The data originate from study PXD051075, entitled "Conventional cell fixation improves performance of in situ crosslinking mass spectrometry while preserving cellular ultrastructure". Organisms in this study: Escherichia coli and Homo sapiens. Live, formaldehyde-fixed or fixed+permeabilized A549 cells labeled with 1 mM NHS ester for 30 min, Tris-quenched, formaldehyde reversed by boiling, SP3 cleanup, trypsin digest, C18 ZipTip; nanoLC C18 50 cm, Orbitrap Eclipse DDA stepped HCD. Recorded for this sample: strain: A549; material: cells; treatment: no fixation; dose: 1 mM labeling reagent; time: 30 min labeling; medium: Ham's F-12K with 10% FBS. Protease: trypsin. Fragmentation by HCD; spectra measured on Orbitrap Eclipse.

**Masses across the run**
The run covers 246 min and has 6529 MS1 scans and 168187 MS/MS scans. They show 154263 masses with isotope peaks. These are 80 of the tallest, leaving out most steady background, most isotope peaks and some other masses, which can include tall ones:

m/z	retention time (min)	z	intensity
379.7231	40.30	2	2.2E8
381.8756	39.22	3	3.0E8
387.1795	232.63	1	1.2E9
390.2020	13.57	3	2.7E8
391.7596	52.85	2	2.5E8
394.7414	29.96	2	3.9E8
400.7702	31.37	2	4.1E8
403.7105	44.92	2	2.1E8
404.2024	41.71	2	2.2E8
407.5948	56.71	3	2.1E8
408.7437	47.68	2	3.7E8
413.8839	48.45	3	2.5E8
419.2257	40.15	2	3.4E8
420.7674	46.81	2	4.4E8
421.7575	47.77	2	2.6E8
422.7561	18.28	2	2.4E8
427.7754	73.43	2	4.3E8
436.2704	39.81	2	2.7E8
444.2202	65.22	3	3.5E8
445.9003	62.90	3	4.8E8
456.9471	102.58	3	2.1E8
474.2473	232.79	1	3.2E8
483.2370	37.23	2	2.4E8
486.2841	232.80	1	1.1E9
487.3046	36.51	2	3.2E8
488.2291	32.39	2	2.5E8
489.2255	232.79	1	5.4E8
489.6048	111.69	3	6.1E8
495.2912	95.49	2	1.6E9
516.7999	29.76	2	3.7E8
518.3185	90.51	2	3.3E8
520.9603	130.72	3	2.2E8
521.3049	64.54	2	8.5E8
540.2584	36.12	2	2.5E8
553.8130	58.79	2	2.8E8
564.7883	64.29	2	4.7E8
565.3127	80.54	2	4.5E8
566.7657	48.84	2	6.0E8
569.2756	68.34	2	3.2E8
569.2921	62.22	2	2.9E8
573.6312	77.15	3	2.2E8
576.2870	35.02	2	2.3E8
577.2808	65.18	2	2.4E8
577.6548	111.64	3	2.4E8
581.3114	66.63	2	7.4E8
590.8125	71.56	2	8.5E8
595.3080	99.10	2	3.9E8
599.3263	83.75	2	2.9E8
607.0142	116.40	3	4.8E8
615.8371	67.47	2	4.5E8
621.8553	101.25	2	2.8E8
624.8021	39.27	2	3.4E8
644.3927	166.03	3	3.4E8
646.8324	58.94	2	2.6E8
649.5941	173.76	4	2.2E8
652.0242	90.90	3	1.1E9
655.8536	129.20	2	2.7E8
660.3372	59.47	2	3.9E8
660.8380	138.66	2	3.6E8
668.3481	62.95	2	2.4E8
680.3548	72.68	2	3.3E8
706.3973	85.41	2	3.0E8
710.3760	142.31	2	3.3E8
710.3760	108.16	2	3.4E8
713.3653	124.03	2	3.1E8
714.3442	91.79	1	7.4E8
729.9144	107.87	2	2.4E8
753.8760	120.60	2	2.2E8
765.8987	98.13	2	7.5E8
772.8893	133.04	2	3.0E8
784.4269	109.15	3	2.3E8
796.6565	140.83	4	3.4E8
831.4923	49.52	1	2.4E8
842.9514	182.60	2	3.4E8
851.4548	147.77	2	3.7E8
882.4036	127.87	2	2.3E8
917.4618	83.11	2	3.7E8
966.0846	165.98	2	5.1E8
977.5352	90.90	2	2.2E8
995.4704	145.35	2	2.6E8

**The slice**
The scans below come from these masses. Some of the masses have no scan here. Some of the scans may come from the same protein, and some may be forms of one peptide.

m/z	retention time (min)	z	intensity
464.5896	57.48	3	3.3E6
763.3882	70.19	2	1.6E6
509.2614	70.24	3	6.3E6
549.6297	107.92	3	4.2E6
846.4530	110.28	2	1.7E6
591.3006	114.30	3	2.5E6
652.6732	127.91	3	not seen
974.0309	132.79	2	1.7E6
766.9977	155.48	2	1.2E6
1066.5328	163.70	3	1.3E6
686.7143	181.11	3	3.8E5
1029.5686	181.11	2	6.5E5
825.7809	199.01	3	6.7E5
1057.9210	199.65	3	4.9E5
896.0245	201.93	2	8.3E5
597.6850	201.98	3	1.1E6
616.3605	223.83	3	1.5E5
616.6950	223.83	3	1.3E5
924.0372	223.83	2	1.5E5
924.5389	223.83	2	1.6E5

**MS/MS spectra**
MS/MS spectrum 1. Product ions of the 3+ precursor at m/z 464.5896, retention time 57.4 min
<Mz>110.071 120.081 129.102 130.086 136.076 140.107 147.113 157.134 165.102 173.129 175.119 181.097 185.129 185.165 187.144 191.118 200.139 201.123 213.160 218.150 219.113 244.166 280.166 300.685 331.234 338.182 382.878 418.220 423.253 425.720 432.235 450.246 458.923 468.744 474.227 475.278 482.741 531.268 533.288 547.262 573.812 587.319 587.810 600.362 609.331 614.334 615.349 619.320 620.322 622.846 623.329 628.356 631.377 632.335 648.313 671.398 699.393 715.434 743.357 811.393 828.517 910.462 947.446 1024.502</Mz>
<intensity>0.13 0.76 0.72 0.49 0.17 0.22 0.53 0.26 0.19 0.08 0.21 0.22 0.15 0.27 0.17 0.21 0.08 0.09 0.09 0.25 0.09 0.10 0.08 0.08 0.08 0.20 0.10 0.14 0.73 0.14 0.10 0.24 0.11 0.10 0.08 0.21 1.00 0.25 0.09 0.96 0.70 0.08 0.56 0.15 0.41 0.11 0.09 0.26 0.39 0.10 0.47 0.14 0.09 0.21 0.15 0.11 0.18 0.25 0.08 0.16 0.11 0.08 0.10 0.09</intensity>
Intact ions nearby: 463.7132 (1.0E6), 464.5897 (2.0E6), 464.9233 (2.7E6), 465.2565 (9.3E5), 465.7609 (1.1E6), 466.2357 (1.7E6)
ID: FAGRN(deam)FRNPLAK
Estimated probability: 0.99
Annotated peaks:
* 482.741 = b8^2+
* 547.262 = b5
* 120.081 = immonium F
* 423.253 = y7^2+
* 129.102 = y1-H2O
* 587.810 = b10^2+
* 147.113 = y1
* 130.086 = y1-NH3
* 623.329 = b11^2+
* 157.134 = LA-CO internal
* 218.150 = y2
* 531.268 = b9^2+
* 191.118 = a2
* 185.129 = LA internal
* 425.720 = b7^2+
* 418.220 = FRN internal
* 622.846 = y11^2+
* 432.235 = b4
* 947.446 = b8-NH3
* 219.113 = b2
* 201.123 = y2-NH3
* 474.227 = b8-NH3^2+
* 200.139 = y2-H2O
* 331.234 = y3

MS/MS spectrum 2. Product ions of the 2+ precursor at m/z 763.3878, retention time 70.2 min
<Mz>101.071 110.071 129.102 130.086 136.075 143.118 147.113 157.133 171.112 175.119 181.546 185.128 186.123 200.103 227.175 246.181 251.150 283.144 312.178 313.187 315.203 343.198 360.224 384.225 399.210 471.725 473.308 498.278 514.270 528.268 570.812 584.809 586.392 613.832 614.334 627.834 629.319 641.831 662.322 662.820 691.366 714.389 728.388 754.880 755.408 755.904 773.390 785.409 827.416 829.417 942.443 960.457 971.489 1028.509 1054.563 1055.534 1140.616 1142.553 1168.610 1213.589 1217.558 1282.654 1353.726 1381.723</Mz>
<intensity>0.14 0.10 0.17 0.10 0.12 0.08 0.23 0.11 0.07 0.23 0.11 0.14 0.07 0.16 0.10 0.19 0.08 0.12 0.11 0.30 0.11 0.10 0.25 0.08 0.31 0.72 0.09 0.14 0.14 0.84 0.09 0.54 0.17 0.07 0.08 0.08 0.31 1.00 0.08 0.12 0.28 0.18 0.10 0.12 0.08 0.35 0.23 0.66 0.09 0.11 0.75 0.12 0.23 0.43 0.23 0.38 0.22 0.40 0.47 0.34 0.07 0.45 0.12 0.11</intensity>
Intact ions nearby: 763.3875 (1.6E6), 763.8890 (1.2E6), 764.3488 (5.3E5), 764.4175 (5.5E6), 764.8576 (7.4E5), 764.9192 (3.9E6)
ID: LAQANGWGVMVSHR
Estimated probability: 0.99
Annotated peaks:
* 785.409 = y7
* 1142.553 = y10
* 1213.589 = y11
* 629.319 = y5
* 399.210 = y3
* 313.187 = b3
* 175.119 = y1
* 971.489 = y8
* 101.071 = immonium Q
* 498.278 = y4
* 185.128 = b2
* 662.820 = y12-NH3^2+
* 754.880 = p-NH3^2+
* 157.133 = a2
* 312.178 = y2
* 110.071 = immonium H
* 728.388 = y6
* 662.322 = y12-H2O^2+
* 384.225 = b4

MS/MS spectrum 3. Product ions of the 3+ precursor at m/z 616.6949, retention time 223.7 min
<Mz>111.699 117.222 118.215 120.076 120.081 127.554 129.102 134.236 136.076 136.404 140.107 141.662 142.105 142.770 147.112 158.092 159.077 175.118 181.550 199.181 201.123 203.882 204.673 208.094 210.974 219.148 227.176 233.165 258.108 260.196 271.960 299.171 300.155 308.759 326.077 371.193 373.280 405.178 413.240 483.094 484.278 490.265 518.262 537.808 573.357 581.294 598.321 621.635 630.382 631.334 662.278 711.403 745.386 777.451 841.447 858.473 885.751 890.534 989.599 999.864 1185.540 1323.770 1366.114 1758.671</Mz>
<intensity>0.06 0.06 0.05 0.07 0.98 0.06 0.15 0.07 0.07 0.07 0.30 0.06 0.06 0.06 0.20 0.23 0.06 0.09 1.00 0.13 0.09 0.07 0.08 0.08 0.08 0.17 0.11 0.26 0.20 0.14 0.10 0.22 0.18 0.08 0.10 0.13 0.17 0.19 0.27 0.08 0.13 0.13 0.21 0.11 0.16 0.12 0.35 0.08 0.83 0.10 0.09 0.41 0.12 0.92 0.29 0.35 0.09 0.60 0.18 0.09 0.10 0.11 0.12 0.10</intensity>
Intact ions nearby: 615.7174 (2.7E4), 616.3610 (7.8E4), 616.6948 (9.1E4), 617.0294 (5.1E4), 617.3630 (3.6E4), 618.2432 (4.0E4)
ID: NAIDK(prop)LFVLFGAEILK at M+1
Estimated probability: 0.90
Annotated peaks:
* 120.081 = immonium F
* 777.451 = y7
* 630.382 = y6
* 890.534 = y8
* 711.403 = b6
* 858.473 = b7
* 598.321 = b5
* 841.447 = b7-NH3
* 413.240 = IDK(prop) internal
* 158.092 = a2
* 299.171 = b3
* 258.108 = GAE internal
* 147.112 = y1
* 405.178 = FGAE internal
* 300.155 = DK(prop) internal
* 989.599 = y9
* 373.280 = y3
* 573.357 = y5
* 129.102 = y1-H2O
* 260.196 = y2
* 371.193 = GAEI internal
* 199.181 = IL-CO internal
* 484.278 = AIDK(prop) internal
* 581.294 = b5-NH3
* 227.176 = IL internal

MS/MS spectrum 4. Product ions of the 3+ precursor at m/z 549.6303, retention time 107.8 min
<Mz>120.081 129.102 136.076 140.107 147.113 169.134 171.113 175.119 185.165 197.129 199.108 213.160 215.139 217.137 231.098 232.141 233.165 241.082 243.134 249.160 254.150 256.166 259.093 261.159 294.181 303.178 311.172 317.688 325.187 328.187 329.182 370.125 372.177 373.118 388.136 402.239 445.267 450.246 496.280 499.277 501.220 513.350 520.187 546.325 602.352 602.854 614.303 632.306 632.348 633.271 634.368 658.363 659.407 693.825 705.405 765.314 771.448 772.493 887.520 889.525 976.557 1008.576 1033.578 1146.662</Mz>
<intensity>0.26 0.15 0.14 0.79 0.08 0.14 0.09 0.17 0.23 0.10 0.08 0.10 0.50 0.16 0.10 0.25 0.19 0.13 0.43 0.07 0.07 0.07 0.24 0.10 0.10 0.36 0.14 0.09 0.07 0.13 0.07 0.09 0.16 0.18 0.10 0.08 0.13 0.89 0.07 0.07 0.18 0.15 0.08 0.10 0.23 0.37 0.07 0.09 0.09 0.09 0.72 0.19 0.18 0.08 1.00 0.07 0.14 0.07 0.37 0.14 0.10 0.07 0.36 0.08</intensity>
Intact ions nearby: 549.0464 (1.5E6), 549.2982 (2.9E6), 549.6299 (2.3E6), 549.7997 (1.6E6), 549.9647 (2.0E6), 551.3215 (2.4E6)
ID: IEEELGSK(prop)AK(prop)FAGR
Estimated probability: 0.90
Annotated peaks:
* 705.405 = y6
* 450.246 = y4
* 634.368 = y5
* 215.139 = a2
* 243.134 = b2
* 303.178 = y3
* 1033.578 = y9
* 120.081 = immonium F
* 232.141 = y2
* 259.093 = EE internal
* 501.220 = b4
* 175.119 = y1
* 372.177 = b3
* 311.172 = GSK(prop)-H2O internal
* 889.525 = y7
* 241.082 = EE-H2O internal
* 445.267 = y7^2+
* 388.136 = EEE internal
* 976.557 = y8
* 231.098 = EE-CO internal
* 317.688 = y5^2+
* 171.113 = LG internal
* 370.125 = EEE-H2O internal
* 1146.662 = y10
* 329.182 = GSK(prop) internal
* 256.166 = K(prop)A internal
* 614.303 = b5

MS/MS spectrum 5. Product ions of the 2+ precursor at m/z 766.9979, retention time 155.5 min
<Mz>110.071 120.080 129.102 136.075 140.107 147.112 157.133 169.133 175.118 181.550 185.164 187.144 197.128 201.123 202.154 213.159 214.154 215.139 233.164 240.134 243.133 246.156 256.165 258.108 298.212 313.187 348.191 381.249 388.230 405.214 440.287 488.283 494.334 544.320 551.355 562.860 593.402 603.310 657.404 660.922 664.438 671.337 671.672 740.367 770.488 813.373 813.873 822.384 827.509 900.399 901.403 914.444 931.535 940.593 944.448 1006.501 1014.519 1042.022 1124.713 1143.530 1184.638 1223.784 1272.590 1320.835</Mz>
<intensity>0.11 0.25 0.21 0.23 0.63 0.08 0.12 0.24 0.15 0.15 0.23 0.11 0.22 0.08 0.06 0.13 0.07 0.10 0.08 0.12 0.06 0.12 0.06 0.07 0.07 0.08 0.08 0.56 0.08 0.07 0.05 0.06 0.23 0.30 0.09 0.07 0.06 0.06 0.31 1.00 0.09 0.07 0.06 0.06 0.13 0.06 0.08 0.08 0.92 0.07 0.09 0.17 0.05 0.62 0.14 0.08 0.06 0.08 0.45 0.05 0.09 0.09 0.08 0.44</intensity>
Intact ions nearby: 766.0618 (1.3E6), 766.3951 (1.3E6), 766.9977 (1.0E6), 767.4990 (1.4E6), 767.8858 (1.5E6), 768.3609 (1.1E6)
ID: VIPVK(prop)LGIIGVVNR
Estimated probability: 0.90
Annotated peaks:
* 660.922 = y12^2+
* 827.509 = y8
* 940.593 = y9
* 381.249 = PVK(prop) internal
* 1124.713 = y10
* 1320.835 = y12
* 657.404 = y6
* 544.320 = y5
* 169.133 = PV-CO internal
* 494.334 = IPVK(prop) internal
* 185.164 = a2
* 197.128 = PV internal
* 175.118 = y1
* 770.488 = y7
* 213.159 = b2
* 664.438 = PVK(prop)LGI internal
* 551.355 = PVK(prop)LG internal
* 1223.784 = y11
* 388.230 = y3
* 313.187 = VVN internal
* 562.860 = y10^2+
* 298.212 = K(prop)L internal
* 593.402 = b5
* 256.165 = GVV internal

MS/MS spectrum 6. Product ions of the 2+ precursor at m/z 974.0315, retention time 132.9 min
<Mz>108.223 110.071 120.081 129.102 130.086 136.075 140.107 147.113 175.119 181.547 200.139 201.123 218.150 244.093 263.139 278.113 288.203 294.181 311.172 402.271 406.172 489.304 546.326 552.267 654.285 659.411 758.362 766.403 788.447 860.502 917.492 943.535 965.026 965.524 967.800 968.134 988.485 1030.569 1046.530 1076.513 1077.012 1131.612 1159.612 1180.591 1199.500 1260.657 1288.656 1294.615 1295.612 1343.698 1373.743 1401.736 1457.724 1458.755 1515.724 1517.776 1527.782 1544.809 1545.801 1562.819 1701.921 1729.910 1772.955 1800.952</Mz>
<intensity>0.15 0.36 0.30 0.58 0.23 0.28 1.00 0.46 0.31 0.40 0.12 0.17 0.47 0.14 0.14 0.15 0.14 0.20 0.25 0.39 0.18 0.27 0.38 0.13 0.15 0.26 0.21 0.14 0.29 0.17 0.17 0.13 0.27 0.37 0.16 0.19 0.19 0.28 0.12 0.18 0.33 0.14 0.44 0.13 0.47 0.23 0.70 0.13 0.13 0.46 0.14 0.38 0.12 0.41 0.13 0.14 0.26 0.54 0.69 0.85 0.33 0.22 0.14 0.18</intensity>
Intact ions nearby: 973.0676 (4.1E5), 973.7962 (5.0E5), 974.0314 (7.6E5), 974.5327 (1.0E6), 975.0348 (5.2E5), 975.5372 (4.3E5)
ID: YNQLLRIEEELGSK(prop)AK
Estimated probability: 0.90
Annotated peaks:
* 1288.656 = b10
* 1545.801 = b13
* 129.102 = y1-H2O
* 218.150 = y2
* 147.113 = y1
* 1159.612 = b9
* 1458.755 = b12
* 402.271 = y3
* 546.326 = y5
* 1401.736 = b11
* 965.524 = p-NH3^2+
* 1701.921 = a14
* 788.447 = b6
* 136.075 = immonium Y
* 1030.569 = b8
* 965.026 = p-H2O^2+
* 489.304 = y4
* 1527.782 = b13-H2O
* 659.411 = y6
* 130.086 = y1-NH3
* 1260.657 = a10
* 1729.910 = b14
* 406.172 = b3
* 1800.952 = b15
* 917.492 = y8
* 201.123 = y2-NH3
* 278.113 = b2
* 1772.955 = a15
* 1373.743 = a11
* 1131.612 = a9
* 200.139 = y2-H2O
* 1046.530 = y9

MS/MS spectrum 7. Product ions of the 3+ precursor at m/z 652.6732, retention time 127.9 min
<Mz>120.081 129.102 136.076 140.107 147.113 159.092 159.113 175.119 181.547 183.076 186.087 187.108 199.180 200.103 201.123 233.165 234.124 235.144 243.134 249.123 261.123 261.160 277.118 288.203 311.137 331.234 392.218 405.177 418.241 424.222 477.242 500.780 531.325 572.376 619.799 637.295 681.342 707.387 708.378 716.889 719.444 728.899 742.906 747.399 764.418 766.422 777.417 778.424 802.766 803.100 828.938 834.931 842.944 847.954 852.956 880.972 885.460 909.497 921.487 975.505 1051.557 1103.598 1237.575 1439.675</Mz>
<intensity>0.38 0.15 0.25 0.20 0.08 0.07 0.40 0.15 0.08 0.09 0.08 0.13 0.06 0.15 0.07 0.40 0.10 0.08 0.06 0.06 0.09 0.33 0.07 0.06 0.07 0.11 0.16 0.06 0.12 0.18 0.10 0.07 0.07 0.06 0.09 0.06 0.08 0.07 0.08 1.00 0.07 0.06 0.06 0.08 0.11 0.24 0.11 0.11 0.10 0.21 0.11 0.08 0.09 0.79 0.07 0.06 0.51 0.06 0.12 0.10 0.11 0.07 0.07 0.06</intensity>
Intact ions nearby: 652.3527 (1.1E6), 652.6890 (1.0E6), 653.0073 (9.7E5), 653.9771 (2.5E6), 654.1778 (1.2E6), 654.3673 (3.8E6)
ID: SVTDSIRDEYAFLQK(prop)K
Estimated probability: 0.40
Annotated peaks:
* 885.460 = y14^2+
* 159.113 = a2
* 120.081 = immonium F
* 136.076 = immonium Y
* 129.102 = y1-H2O
* 187.108 = b2
* 331.234 = y2
* 777.417 = y12^2+
* 147.113 = y1
* 834.931 = y13^2+
* 719.444 = y5
* 1237.575 = b11
* 572.376 = y4

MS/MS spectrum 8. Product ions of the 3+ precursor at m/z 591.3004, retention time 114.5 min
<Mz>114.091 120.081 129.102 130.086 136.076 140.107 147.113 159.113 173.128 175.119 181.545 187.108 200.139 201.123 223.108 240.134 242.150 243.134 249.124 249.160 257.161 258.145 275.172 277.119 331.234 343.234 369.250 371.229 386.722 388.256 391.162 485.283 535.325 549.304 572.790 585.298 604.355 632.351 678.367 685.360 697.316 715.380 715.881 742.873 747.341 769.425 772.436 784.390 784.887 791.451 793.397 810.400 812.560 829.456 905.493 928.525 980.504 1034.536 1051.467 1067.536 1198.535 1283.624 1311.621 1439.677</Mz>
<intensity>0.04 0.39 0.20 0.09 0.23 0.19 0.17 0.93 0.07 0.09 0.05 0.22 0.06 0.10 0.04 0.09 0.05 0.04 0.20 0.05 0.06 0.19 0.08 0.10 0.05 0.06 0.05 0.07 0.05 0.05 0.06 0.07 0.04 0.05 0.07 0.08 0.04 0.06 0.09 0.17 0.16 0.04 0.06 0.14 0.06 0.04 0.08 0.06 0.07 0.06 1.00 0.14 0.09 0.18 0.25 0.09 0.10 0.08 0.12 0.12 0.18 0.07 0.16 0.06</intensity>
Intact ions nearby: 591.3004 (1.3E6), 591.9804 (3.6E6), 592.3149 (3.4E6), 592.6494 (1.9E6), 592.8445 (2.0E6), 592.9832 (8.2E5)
ID: SVTDSIRDEYAFLQK
Estimated probability: 0.99
Annotated peaks:
* 793.397 = y13^2+
* 159.113 = a2
* 120.081 = immonium F
* 136.076 = immonium Y
* 187.108 = b2
* 129.102 = y1-H2O
* 258.145 = y2-NH3
* 685.360 = y11^2+
* 147.113 = y1
* 742.873 = y12^2+
* 201.123 = VT internal
* 130.086 = y1-NH3
* 275.172 = y2
* 585.298 = y9^2+
* 784.887 = y13-NH3^2+
* 371.229 = y3-NH3
* 173.128 = VT-CO internal
* 257.161 = y2-H2O
* 784.390 = y13-H2O^2+
* 388.256 = y3
* 242.150 = LQ internal
* 535.325 = y4
* 769.425 = y6
Likely also present: QFASQANVVGPWIQTK (3+, m/z 591.98): b7 747.341, y6 772.436, y7 829.456, y8 928.525

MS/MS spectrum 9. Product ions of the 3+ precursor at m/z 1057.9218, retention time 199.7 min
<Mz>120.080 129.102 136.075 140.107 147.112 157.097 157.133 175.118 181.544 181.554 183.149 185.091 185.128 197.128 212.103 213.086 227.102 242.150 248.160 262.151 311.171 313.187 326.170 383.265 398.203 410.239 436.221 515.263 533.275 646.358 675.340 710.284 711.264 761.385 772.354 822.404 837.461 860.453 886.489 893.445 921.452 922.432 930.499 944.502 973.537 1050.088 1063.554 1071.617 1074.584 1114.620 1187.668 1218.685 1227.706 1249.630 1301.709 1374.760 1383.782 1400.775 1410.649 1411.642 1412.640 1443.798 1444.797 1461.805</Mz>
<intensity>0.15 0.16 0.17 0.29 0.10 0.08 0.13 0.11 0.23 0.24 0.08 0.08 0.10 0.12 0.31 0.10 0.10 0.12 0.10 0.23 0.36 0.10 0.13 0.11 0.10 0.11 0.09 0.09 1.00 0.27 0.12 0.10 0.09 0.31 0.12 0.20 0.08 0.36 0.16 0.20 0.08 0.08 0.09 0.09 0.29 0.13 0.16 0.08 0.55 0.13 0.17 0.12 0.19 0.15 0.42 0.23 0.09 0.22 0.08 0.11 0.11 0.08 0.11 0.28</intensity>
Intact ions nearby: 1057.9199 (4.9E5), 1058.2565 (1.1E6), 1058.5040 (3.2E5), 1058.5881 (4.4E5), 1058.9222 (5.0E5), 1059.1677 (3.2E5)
ID: GVSPEPIHLK(prop)IFSPNVVNLTLVDLPGMTK
Estimated probability: 0.90
Annotated peaks:
* 533.275 = y5
* 1074.584 = y10
* 1301.709 = y12
* 311.171 = PNV internal
* 860.453 = y8
* 212.103 = PN internal
* 761.385 = y7
* 973.537 = y9
* 1461.805 = b13
* 646.358 = y6
* 1400.775 = y13
* 1227.706 = b11
* 1187.668 = y11
* 129.102 = a2
* 886.489 = b16^2+
* 120.080 = immonium F
* 326.170 = DLP internal
* 1114.620 = b10
* 410.239 = PNVV internal
* 1444.797 = b13-H2O isotope
* 313.187 = NVV internal
* 147.112 = y1
* 227.102 = PE internal
* 248.160 = y2
* 398.203 = SPNV internal
* 930.499 = b9
* 436.221 = y4
* 515.263 = y5-H2O
* 185.091 = SP internal
* 157.097 = b2
* 1443.798 = b13-H2O

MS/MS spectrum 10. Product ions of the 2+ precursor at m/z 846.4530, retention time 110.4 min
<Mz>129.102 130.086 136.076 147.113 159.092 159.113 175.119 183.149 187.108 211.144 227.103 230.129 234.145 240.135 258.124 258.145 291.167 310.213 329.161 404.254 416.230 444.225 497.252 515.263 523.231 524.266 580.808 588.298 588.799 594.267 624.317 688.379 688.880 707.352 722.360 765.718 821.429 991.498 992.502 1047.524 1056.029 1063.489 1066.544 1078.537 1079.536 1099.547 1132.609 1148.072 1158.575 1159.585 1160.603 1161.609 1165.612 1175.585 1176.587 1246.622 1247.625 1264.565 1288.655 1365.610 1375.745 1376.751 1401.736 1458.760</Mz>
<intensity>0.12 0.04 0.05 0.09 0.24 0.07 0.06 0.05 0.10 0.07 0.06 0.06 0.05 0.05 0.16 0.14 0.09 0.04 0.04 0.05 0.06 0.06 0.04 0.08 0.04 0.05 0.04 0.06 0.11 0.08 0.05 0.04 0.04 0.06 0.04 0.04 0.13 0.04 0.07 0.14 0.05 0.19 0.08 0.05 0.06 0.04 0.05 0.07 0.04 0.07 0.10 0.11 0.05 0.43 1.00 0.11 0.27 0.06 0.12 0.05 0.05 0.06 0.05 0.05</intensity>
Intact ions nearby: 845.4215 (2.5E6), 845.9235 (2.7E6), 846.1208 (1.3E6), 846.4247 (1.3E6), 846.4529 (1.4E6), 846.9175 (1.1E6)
Compared with scan 6, the neutral mass is about 255.16 Da lighter. Recurring here: that scan's b10, b11, b12 and y1. Moved by the same mass: scan 6's y4 to 234.145 (y2 here), y5 to 291.167 (y3 here), y6 to 404.254 (y4 here).
ID: YNQLLRIEEELGSK
Estimated probability: 0.90
Annotated peaks:
* 129.102 = y1-H2O
* 1288.655 = b10
* 147.113 = y1
* 291.167 = y3
* 444.225 = y8-NH3^2+
* 234.145 = y2
* 404.254 = y4
* 136.076 = immonium Y
* 1458.760 = b12
* 1401.736 = b11
* 130.086 = y1-NH3
Likely also present: SVAWAPSGNLLATC(cam)SR (2+, m/z 845.42): y1 175.119, b2 187.108, b3 258.145, b5 515.263, y4 523.231, y5 594.267, y6 707.352, y9 991.498, y10 1078.537, y11 1175.585, y12 1246.622

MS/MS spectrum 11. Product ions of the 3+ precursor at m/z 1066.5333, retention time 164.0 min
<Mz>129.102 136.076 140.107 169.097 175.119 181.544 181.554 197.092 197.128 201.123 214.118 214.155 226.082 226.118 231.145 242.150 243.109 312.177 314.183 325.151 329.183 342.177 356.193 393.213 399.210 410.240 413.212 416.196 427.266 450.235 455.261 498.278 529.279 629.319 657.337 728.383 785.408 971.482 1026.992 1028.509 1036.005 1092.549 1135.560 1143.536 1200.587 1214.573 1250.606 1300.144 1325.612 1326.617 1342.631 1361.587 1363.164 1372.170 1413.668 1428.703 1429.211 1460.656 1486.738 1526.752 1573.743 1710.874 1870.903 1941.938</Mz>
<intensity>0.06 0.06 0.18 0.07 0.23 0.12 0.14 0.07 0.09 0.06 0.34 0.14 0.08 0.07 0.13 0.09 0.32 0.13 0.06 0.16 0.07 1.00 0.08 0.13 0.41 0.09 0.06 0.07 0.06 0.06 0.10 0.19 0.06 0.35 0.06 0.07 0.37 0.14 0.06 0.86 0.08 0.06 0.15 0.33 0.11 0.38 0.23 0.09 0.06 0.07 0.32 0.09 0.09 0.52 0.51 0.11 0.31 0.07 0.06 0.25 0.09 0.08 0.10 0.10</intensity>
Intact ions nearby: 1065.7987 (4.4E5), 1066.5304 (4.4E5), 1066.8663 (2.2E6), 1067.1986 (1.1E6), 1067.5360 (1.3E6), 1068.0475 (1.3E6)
Against scan 2, this peptide measures about 1671.82 Da heavier. The peaks in common include that scan's y1, y2, y3, y4, y5, y6, y7 and y8.
ID: VNQIGSVTESLQAC(cam)K(cam)LAQANGWGVMVSHR
Estimated probability: 0.65
Annotated peaks:
* 342.177 = b3
* 1028.509 = y9
* 1372.170 = y25^2+
* 399.210 = y3
* 785.408 = y7
* 629.319 = y5
* 214.118 = b2
* 243.109 = NQ internal
* 1429.211 = y26^2+ isotope
* 1250.606 = y22^2+
* 175.119 = y1
* 498.278 = y4
* 325.151 = b3-NH3
* 1135.560 = y20^2+
* 971.482 = y8
* 214.155 = QI-CO internal
* 312.177 = y2
* 393.213 = y7^2+
* 1428.703 = y26^2+
* 1941.938 = y17
* 455.261 = b4
* 1870.903 = y16
* 242.150 = QI internal
* 1300.144 = y23^2+
* 1363.164 = y25-H2O^2+
* 1710.874 = y15
* 356.193 = NQI internal
* 728.383 = y6
* 329.183 = SLQ internal
* 197.092 = b2-NH3
* 201.123 = VT internal
* 1026.992 = y18-NH3^2+
* 314.183 = a3
* 427.266 = a4
* 413.212 = NQIG internal

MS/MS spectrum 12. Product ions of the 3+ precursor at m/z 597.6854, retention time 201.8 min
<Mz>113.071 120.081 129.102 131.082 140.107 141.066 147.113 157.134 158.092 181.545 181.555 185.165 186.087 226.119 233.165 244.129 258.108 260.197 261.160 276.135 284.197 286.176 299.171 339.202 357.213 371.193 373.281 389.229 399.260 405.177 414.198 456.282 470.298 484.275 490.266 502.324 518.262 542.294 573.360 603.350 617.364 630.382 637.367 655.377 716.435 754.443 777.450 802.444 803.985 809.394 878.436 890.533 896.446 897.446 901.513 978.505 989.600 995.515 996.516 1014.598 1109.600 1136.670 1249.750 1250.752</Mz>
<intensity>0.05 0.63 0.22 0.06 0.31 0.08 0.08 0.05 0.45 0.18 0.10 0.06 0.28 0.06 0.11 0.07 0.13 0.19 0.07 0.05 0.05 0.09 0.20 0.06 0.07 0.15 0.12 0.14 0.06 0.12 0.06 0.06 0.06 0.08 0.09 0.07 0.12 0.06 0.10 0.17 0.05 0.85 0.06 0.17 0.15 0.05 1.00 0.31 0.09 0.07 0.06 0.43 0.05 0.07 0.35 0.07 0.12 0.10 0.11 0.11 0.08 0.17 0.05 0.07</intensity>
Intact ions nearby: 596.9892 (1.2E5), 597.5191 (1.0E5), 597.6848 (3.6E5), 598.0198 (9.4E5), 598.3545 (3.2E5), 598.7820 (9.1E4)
ID: NAIDKLFVLFGAEILK
Estimated probability: 0.99
Annotated peaks:
* 777.450 = y7
* 630.382 = y6
* 120.081 = immonium F
* 158.092 = a2
* 890.533 = y8
* 901.513 = b8
* 802.444 = b7
* 186.087 = b2
* 129.102 = y1-H2O
* 299.171 = b3
* 260.197 = y2
* 1136.670 = y10
* 655.377 = b6
* 371.193 = GAEI internal
* 389.229 = y7^2+
* 258.108 = GAE internal
* 989.600 = y9
* 373.281 = y3
* 405.177 = FGAE internal
* 1014.598 = b9
* 233.165 = LF-CO internal
* 573.360 = y5
* 147.113 = y1
* 357.213 = IDK internal
* 261.160 = LF internal
* 244.129 = DK internal
* 1250.752 = y11 isotope
* 502.324 = y4
* 470.298 = IDKL internal
* 542.294 = b5
* 414.198 = b4
* 637.367 = b6-H2O
* 276.135 = FGA internal
* 1249.750 = y11

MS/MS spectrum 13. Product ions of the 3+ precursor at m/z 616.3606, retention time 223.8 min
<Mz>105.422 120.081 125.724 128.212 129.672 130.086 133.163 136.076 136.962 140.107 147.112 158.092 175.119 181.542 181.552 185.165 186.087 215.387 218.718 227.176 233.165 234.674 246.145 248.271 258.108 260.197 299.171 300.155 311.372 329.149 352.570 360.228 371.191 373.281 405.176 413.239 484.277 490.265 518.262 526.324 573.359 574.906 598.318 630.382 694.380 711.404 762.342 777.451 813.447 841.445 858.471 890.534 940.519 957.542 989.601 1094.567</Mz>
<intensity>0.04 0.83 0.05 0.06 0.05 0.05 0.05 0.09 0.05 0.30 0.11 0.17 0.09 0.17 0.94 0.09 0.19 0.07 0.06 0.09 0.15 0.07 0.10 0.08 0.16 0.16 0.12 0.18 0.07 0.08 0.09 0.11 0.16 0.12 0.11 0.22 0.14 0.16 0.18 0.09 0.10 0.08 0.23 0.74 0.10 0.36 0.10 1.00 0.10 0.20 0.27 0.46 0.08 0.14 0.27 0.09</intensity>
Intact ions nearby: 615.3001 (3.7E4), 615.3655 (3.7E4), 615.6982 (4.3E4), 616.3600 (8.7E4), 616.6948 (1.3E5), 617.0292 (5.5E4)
Against scan 12, the neutral mass is about 56.03 Da heavier. Recurring here: scan 12's y1, y2, y3, y5, y6, y7, y8 and y9. Shifted by that mass: that scan's b5 to 598.318, b6 to 711.404, b7 to 858.471, b8 to 957.542.
ID: NAIDK(prop)LFVLFGAEILK
Estimated probability: 0.85
Annotated peaks:
* 777.451 = y7
* 120.081 = immonium F
* 630.382 = y6
* 890.534 = y8
* 711.404 = b6
* 858.471 = b7
* 989.601 = y9
* 598.318 = b5
* 413.239 = IDK(prop) internal
* 841.445 = b7-NH3
* 186.087 = b2
* 300.155 = DK(prop) internal
* 158.092 = a2
* 258.108 = GAE internal
* 371.191 = GAEI internal
* 260.197 = y2
* 484.277 = AIDK(prop) internal
* 957.542 = b8
* 299.171 = b3
* 373.281 = y3
* 405.176 = FGAE internal
* 360.228 = LFV internal
* 147.112 = y1
* 573.359 = y5
* 694.380 = b6-NH3
* 526.324 = IDK(prop)L internal
* 227.176 = IL internal
* 940.519 = b8-NH3
* 130.086 = y1-NH3

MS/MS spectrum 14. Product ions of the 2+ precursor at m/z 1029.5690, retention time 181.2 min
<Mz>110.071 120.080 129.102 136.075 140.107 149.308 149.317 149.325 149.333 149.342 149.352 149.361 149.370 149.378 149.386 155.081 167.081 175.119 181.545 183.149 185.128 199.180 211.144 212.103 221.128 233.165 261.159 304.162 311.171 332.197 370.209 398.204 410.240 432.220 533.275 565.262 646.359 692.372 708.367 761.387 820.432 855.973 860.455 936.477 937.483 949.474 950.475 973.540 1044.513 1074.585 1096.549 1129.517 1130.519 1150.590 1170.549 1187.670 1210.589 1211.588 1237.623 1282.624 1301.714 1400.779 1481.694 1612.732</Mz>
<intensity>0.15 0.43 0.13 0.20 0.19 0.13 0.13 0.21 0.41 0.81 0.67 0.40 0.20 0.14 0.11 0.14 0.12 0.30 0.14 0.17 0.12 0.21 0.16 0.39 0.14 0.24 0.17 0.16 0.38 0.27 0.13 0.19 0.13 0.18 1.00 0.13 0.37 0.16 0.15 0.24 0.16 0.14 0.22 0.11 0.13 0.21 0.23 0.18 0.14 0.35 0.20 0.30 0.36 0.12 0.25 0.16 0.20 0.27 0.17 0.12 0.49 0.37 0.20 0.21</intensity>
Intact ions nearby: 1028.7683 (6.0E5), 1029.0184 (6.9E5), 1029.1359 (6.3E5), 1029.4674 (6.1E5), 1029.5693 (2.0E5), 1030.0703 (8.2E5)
Relative to scan 9, the neutral mass is about 1113.62 Da lighter. The peaks in common include that scan's y6, y7, y8, y9, y10, y11, y12 and y13.
ID: IFSPNVVNLTLVDLPGMTK
Estimated probability: 0.99
Annotated peaks:
* 533.275 = y5
* 1301.714 = y12
* 120.080 = immonium F
* 311.171 = PNV internal
* 1400.779 = y13
* 646.359 = y6
* 1074.585 = y10
* 761.387 = y7
* 233.165 = a2
* 860.455 = y8
* 398.204 = SPNV internal
* 973.540 = y9
* 261.159 = b2
* 1187.670 = y11
* 855.973 = y16^2+
* 410.240 = PNVV internal
* 129.102 = y1-H2O
Likely also present: FTLDC(cam)THPVEDGIMDAANFEQFLQER (3+, m/z 1028.47): y1 175.119, y2 304.162, y3 432.220, y5 692.372, y6 820.432, y7 949.474, y8 1096.549, y9 1210.589

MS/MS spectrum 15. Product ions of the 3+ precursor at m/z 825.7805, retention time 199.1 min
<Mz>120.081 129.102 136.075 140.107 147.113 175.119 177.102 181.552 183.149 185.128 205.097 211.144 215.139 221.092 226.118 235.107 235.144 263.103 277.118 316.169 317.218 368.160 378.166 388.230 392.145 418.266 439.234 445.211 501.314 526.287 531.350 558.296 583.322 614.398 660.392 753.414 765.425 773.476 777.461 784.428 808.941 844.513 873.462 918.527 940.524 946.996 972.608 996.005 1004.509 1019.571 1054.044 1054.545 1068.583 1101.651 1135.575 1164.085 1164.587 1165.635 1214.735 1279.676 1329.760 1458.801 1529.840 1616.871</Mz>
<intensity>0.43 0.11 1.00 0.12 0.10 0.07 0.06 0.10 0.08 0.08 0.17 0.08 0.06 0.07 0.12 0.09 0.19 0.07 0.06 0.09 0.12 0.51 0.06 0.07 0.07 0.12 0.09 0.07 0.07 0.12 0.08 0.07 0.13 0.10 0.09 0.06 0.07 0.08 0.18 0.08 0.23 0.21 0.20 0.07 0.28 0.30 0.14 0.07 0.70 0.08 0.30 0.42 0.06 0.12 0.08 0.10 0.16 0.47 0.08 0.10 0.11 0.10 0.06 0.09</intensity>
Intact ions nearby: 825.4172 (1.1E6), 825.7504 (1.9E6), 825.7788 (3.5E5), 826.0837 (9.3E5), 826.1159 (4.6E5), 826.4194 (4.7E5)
ID: IAMLEPLTVDLNPQYYLLVNR
Estimated probability: 0.99
Annotated peaks:
* 136.075 = immonium Y
* 1165.635 = y9
* 940.524 = y7
* 777.461 = y6
* 583.322 = y9^2+
* 526.287 = PLTVD internal
* 614.398 = y5
* 1279.676 = y10
* 316.169 = b3
* 185.128 = b2
* 558.296 = b5
* 388.230 = y3
* 501.314 = y4
* 445.211 = AMLE internal
* 175.119 = y1
* 1068.583 = y8
Likely also present: FGYVDFESAEDLEKALELTGLK (3+, m/z 825.42): y1 147.113, b2 205.097, y3 317.218, b3 368.160, y4 418.266, y5 531.350, y6 660.392, y7 773.476, y8 844.513, y9 972.608, y10 1101.651, y11 1214.735, y12 1329.760, y13 1458.801, y14 1529.840, y15 1616.871

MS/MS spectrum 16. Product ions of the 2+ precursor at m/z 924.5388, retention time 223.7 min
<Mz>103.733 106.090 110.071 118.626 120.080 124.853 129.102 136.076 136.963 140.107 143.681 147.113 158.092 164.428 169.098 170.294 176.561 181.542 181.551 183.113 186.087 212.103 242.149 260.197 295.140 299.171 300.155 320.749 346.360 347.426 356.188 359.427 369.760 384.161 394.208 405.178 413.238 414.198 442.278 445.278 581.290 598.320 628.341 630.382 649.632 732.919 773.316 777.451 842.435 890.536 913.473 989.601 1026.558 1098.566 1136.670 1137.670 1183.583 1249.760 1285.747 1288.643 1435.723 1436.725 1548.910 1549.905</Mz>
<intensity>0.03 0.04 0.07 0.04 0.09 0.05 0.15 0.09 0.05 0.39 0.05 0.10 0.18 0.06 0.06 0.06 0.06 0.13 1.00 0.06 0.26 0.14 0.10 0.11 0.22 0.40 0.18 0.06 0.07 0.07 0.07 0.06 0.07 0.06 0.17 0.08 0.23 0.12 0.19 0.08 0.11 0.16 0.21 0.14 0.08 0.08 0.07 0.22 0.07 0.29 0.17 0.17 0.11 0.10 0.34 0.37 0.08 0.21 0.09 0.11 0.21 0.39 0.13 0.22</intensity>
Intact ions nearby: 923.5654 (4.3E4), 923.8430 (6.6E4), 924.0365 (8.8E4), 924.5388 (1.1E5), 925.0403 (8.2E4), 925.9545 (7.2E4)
ID: NAIDK(prop)LFVLFGAEILK at M+1
Estimated probability: 0.90
Annotated peaks:
* 299.171 = b3
* 1137.670 = y10 isotope
* 1136.670 = y10
* 890.536 = y8
* 186.087 = b2
* 413.238 = IDK(prop) internal
* 777.451 = y7
* 1549.905 = y13 isotope
* 1249.760 = y11
* 158.092 = a2
* 300.155 = AID internal
* 989.601 = y9
* 598.320 = b5
* 129.102 = y1-H2O
* 630.382 = y6
* 1548.910 = y13
* 414.198 = b4
* 260.197 = y2
* 581.290 = b5-NH3
* 147.113 = y1
* 120.080 = immonium F
* 405.178 = FGAE internal
* 445.278 = K(prop)LF internal

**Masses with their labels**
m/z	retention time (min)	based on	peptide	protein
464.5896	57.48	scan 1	FAGRN(deam)FRNPLAK	ENO1
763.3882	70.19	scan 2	LAQANGWGVMVSHR	ENO1
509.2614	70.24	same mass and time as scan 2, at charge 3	LAQANGWGVMVSHR	ENO1
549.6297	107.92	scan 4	IEEELGSK(prop)AK(prop)FAGR	ENO1
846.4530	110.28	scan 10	YNQLLRIEEELGSK	ENO1
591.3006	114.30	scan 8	SVTDSIRDEYAFLQK	DNM1L
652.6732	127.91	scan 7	SVTDSIRDEYAFLQK(prop)K (only a guess)	DNM1L, if the peptide is right
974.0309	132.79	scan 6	YNQLLRIEEELGSK(prop)AK	ENO1
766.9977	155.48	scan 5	VIPVK(prop)LGIIGVVNR	DNM1L
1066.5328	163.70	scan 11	VNQIGSVTESLQAC(cam)K(cam)LAQANGWGVMVSHR (uncertain)	ENO1, if the peptide is right
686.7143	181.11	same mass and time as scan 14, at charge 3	IFSPNVVNLTLVDLPGMTK	DNM1L
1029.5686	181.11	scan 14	IFSPNVVNLTLVDLPGMTK	DNM1L
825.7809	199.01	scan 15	IAMLEPLTVDLNPQYYLLVNR	KIFBP
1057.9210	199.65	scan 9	GVSPEPIHLK(prop)IFSPNVVNLTLVDLPGMTK	DNM1L
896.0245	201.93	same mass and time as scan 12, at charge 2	NAIDKLFVLFGAEILK	TALDO1
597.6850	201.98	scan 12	NAIDKLFVLFGAEILK	TALDO1
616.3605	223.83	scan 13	NAIDK(prop)LFVLFGAEILK	TALDO1
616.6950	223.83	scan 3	NAIDK(prop)LFVLFGAEILK at M+1	TALDO1
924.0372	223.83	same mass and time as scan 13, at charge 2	NAIDK(prop)LFVLFGAEILK	TALDO1
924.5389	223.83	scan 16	NAIDK(prop)LFVLFGAEILK at M+1	TALDO1

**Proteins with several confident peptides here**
- Scans 1, 2, 4, 6 and 10: 5 peptides of Alpha-enolase (ENO1, P06733). These scans cover residues 359-372 and 407-434 of its 434 residues. Scan 11 may belong here too.
- Scans 5, 8, 9 and 14: 4 peptides of Dynamin-1-like protein (DNM1L, O00429). These scans cover residues 124-152, 234-247 and 257-271 of its 736 residues. Scan 7 may belong here too.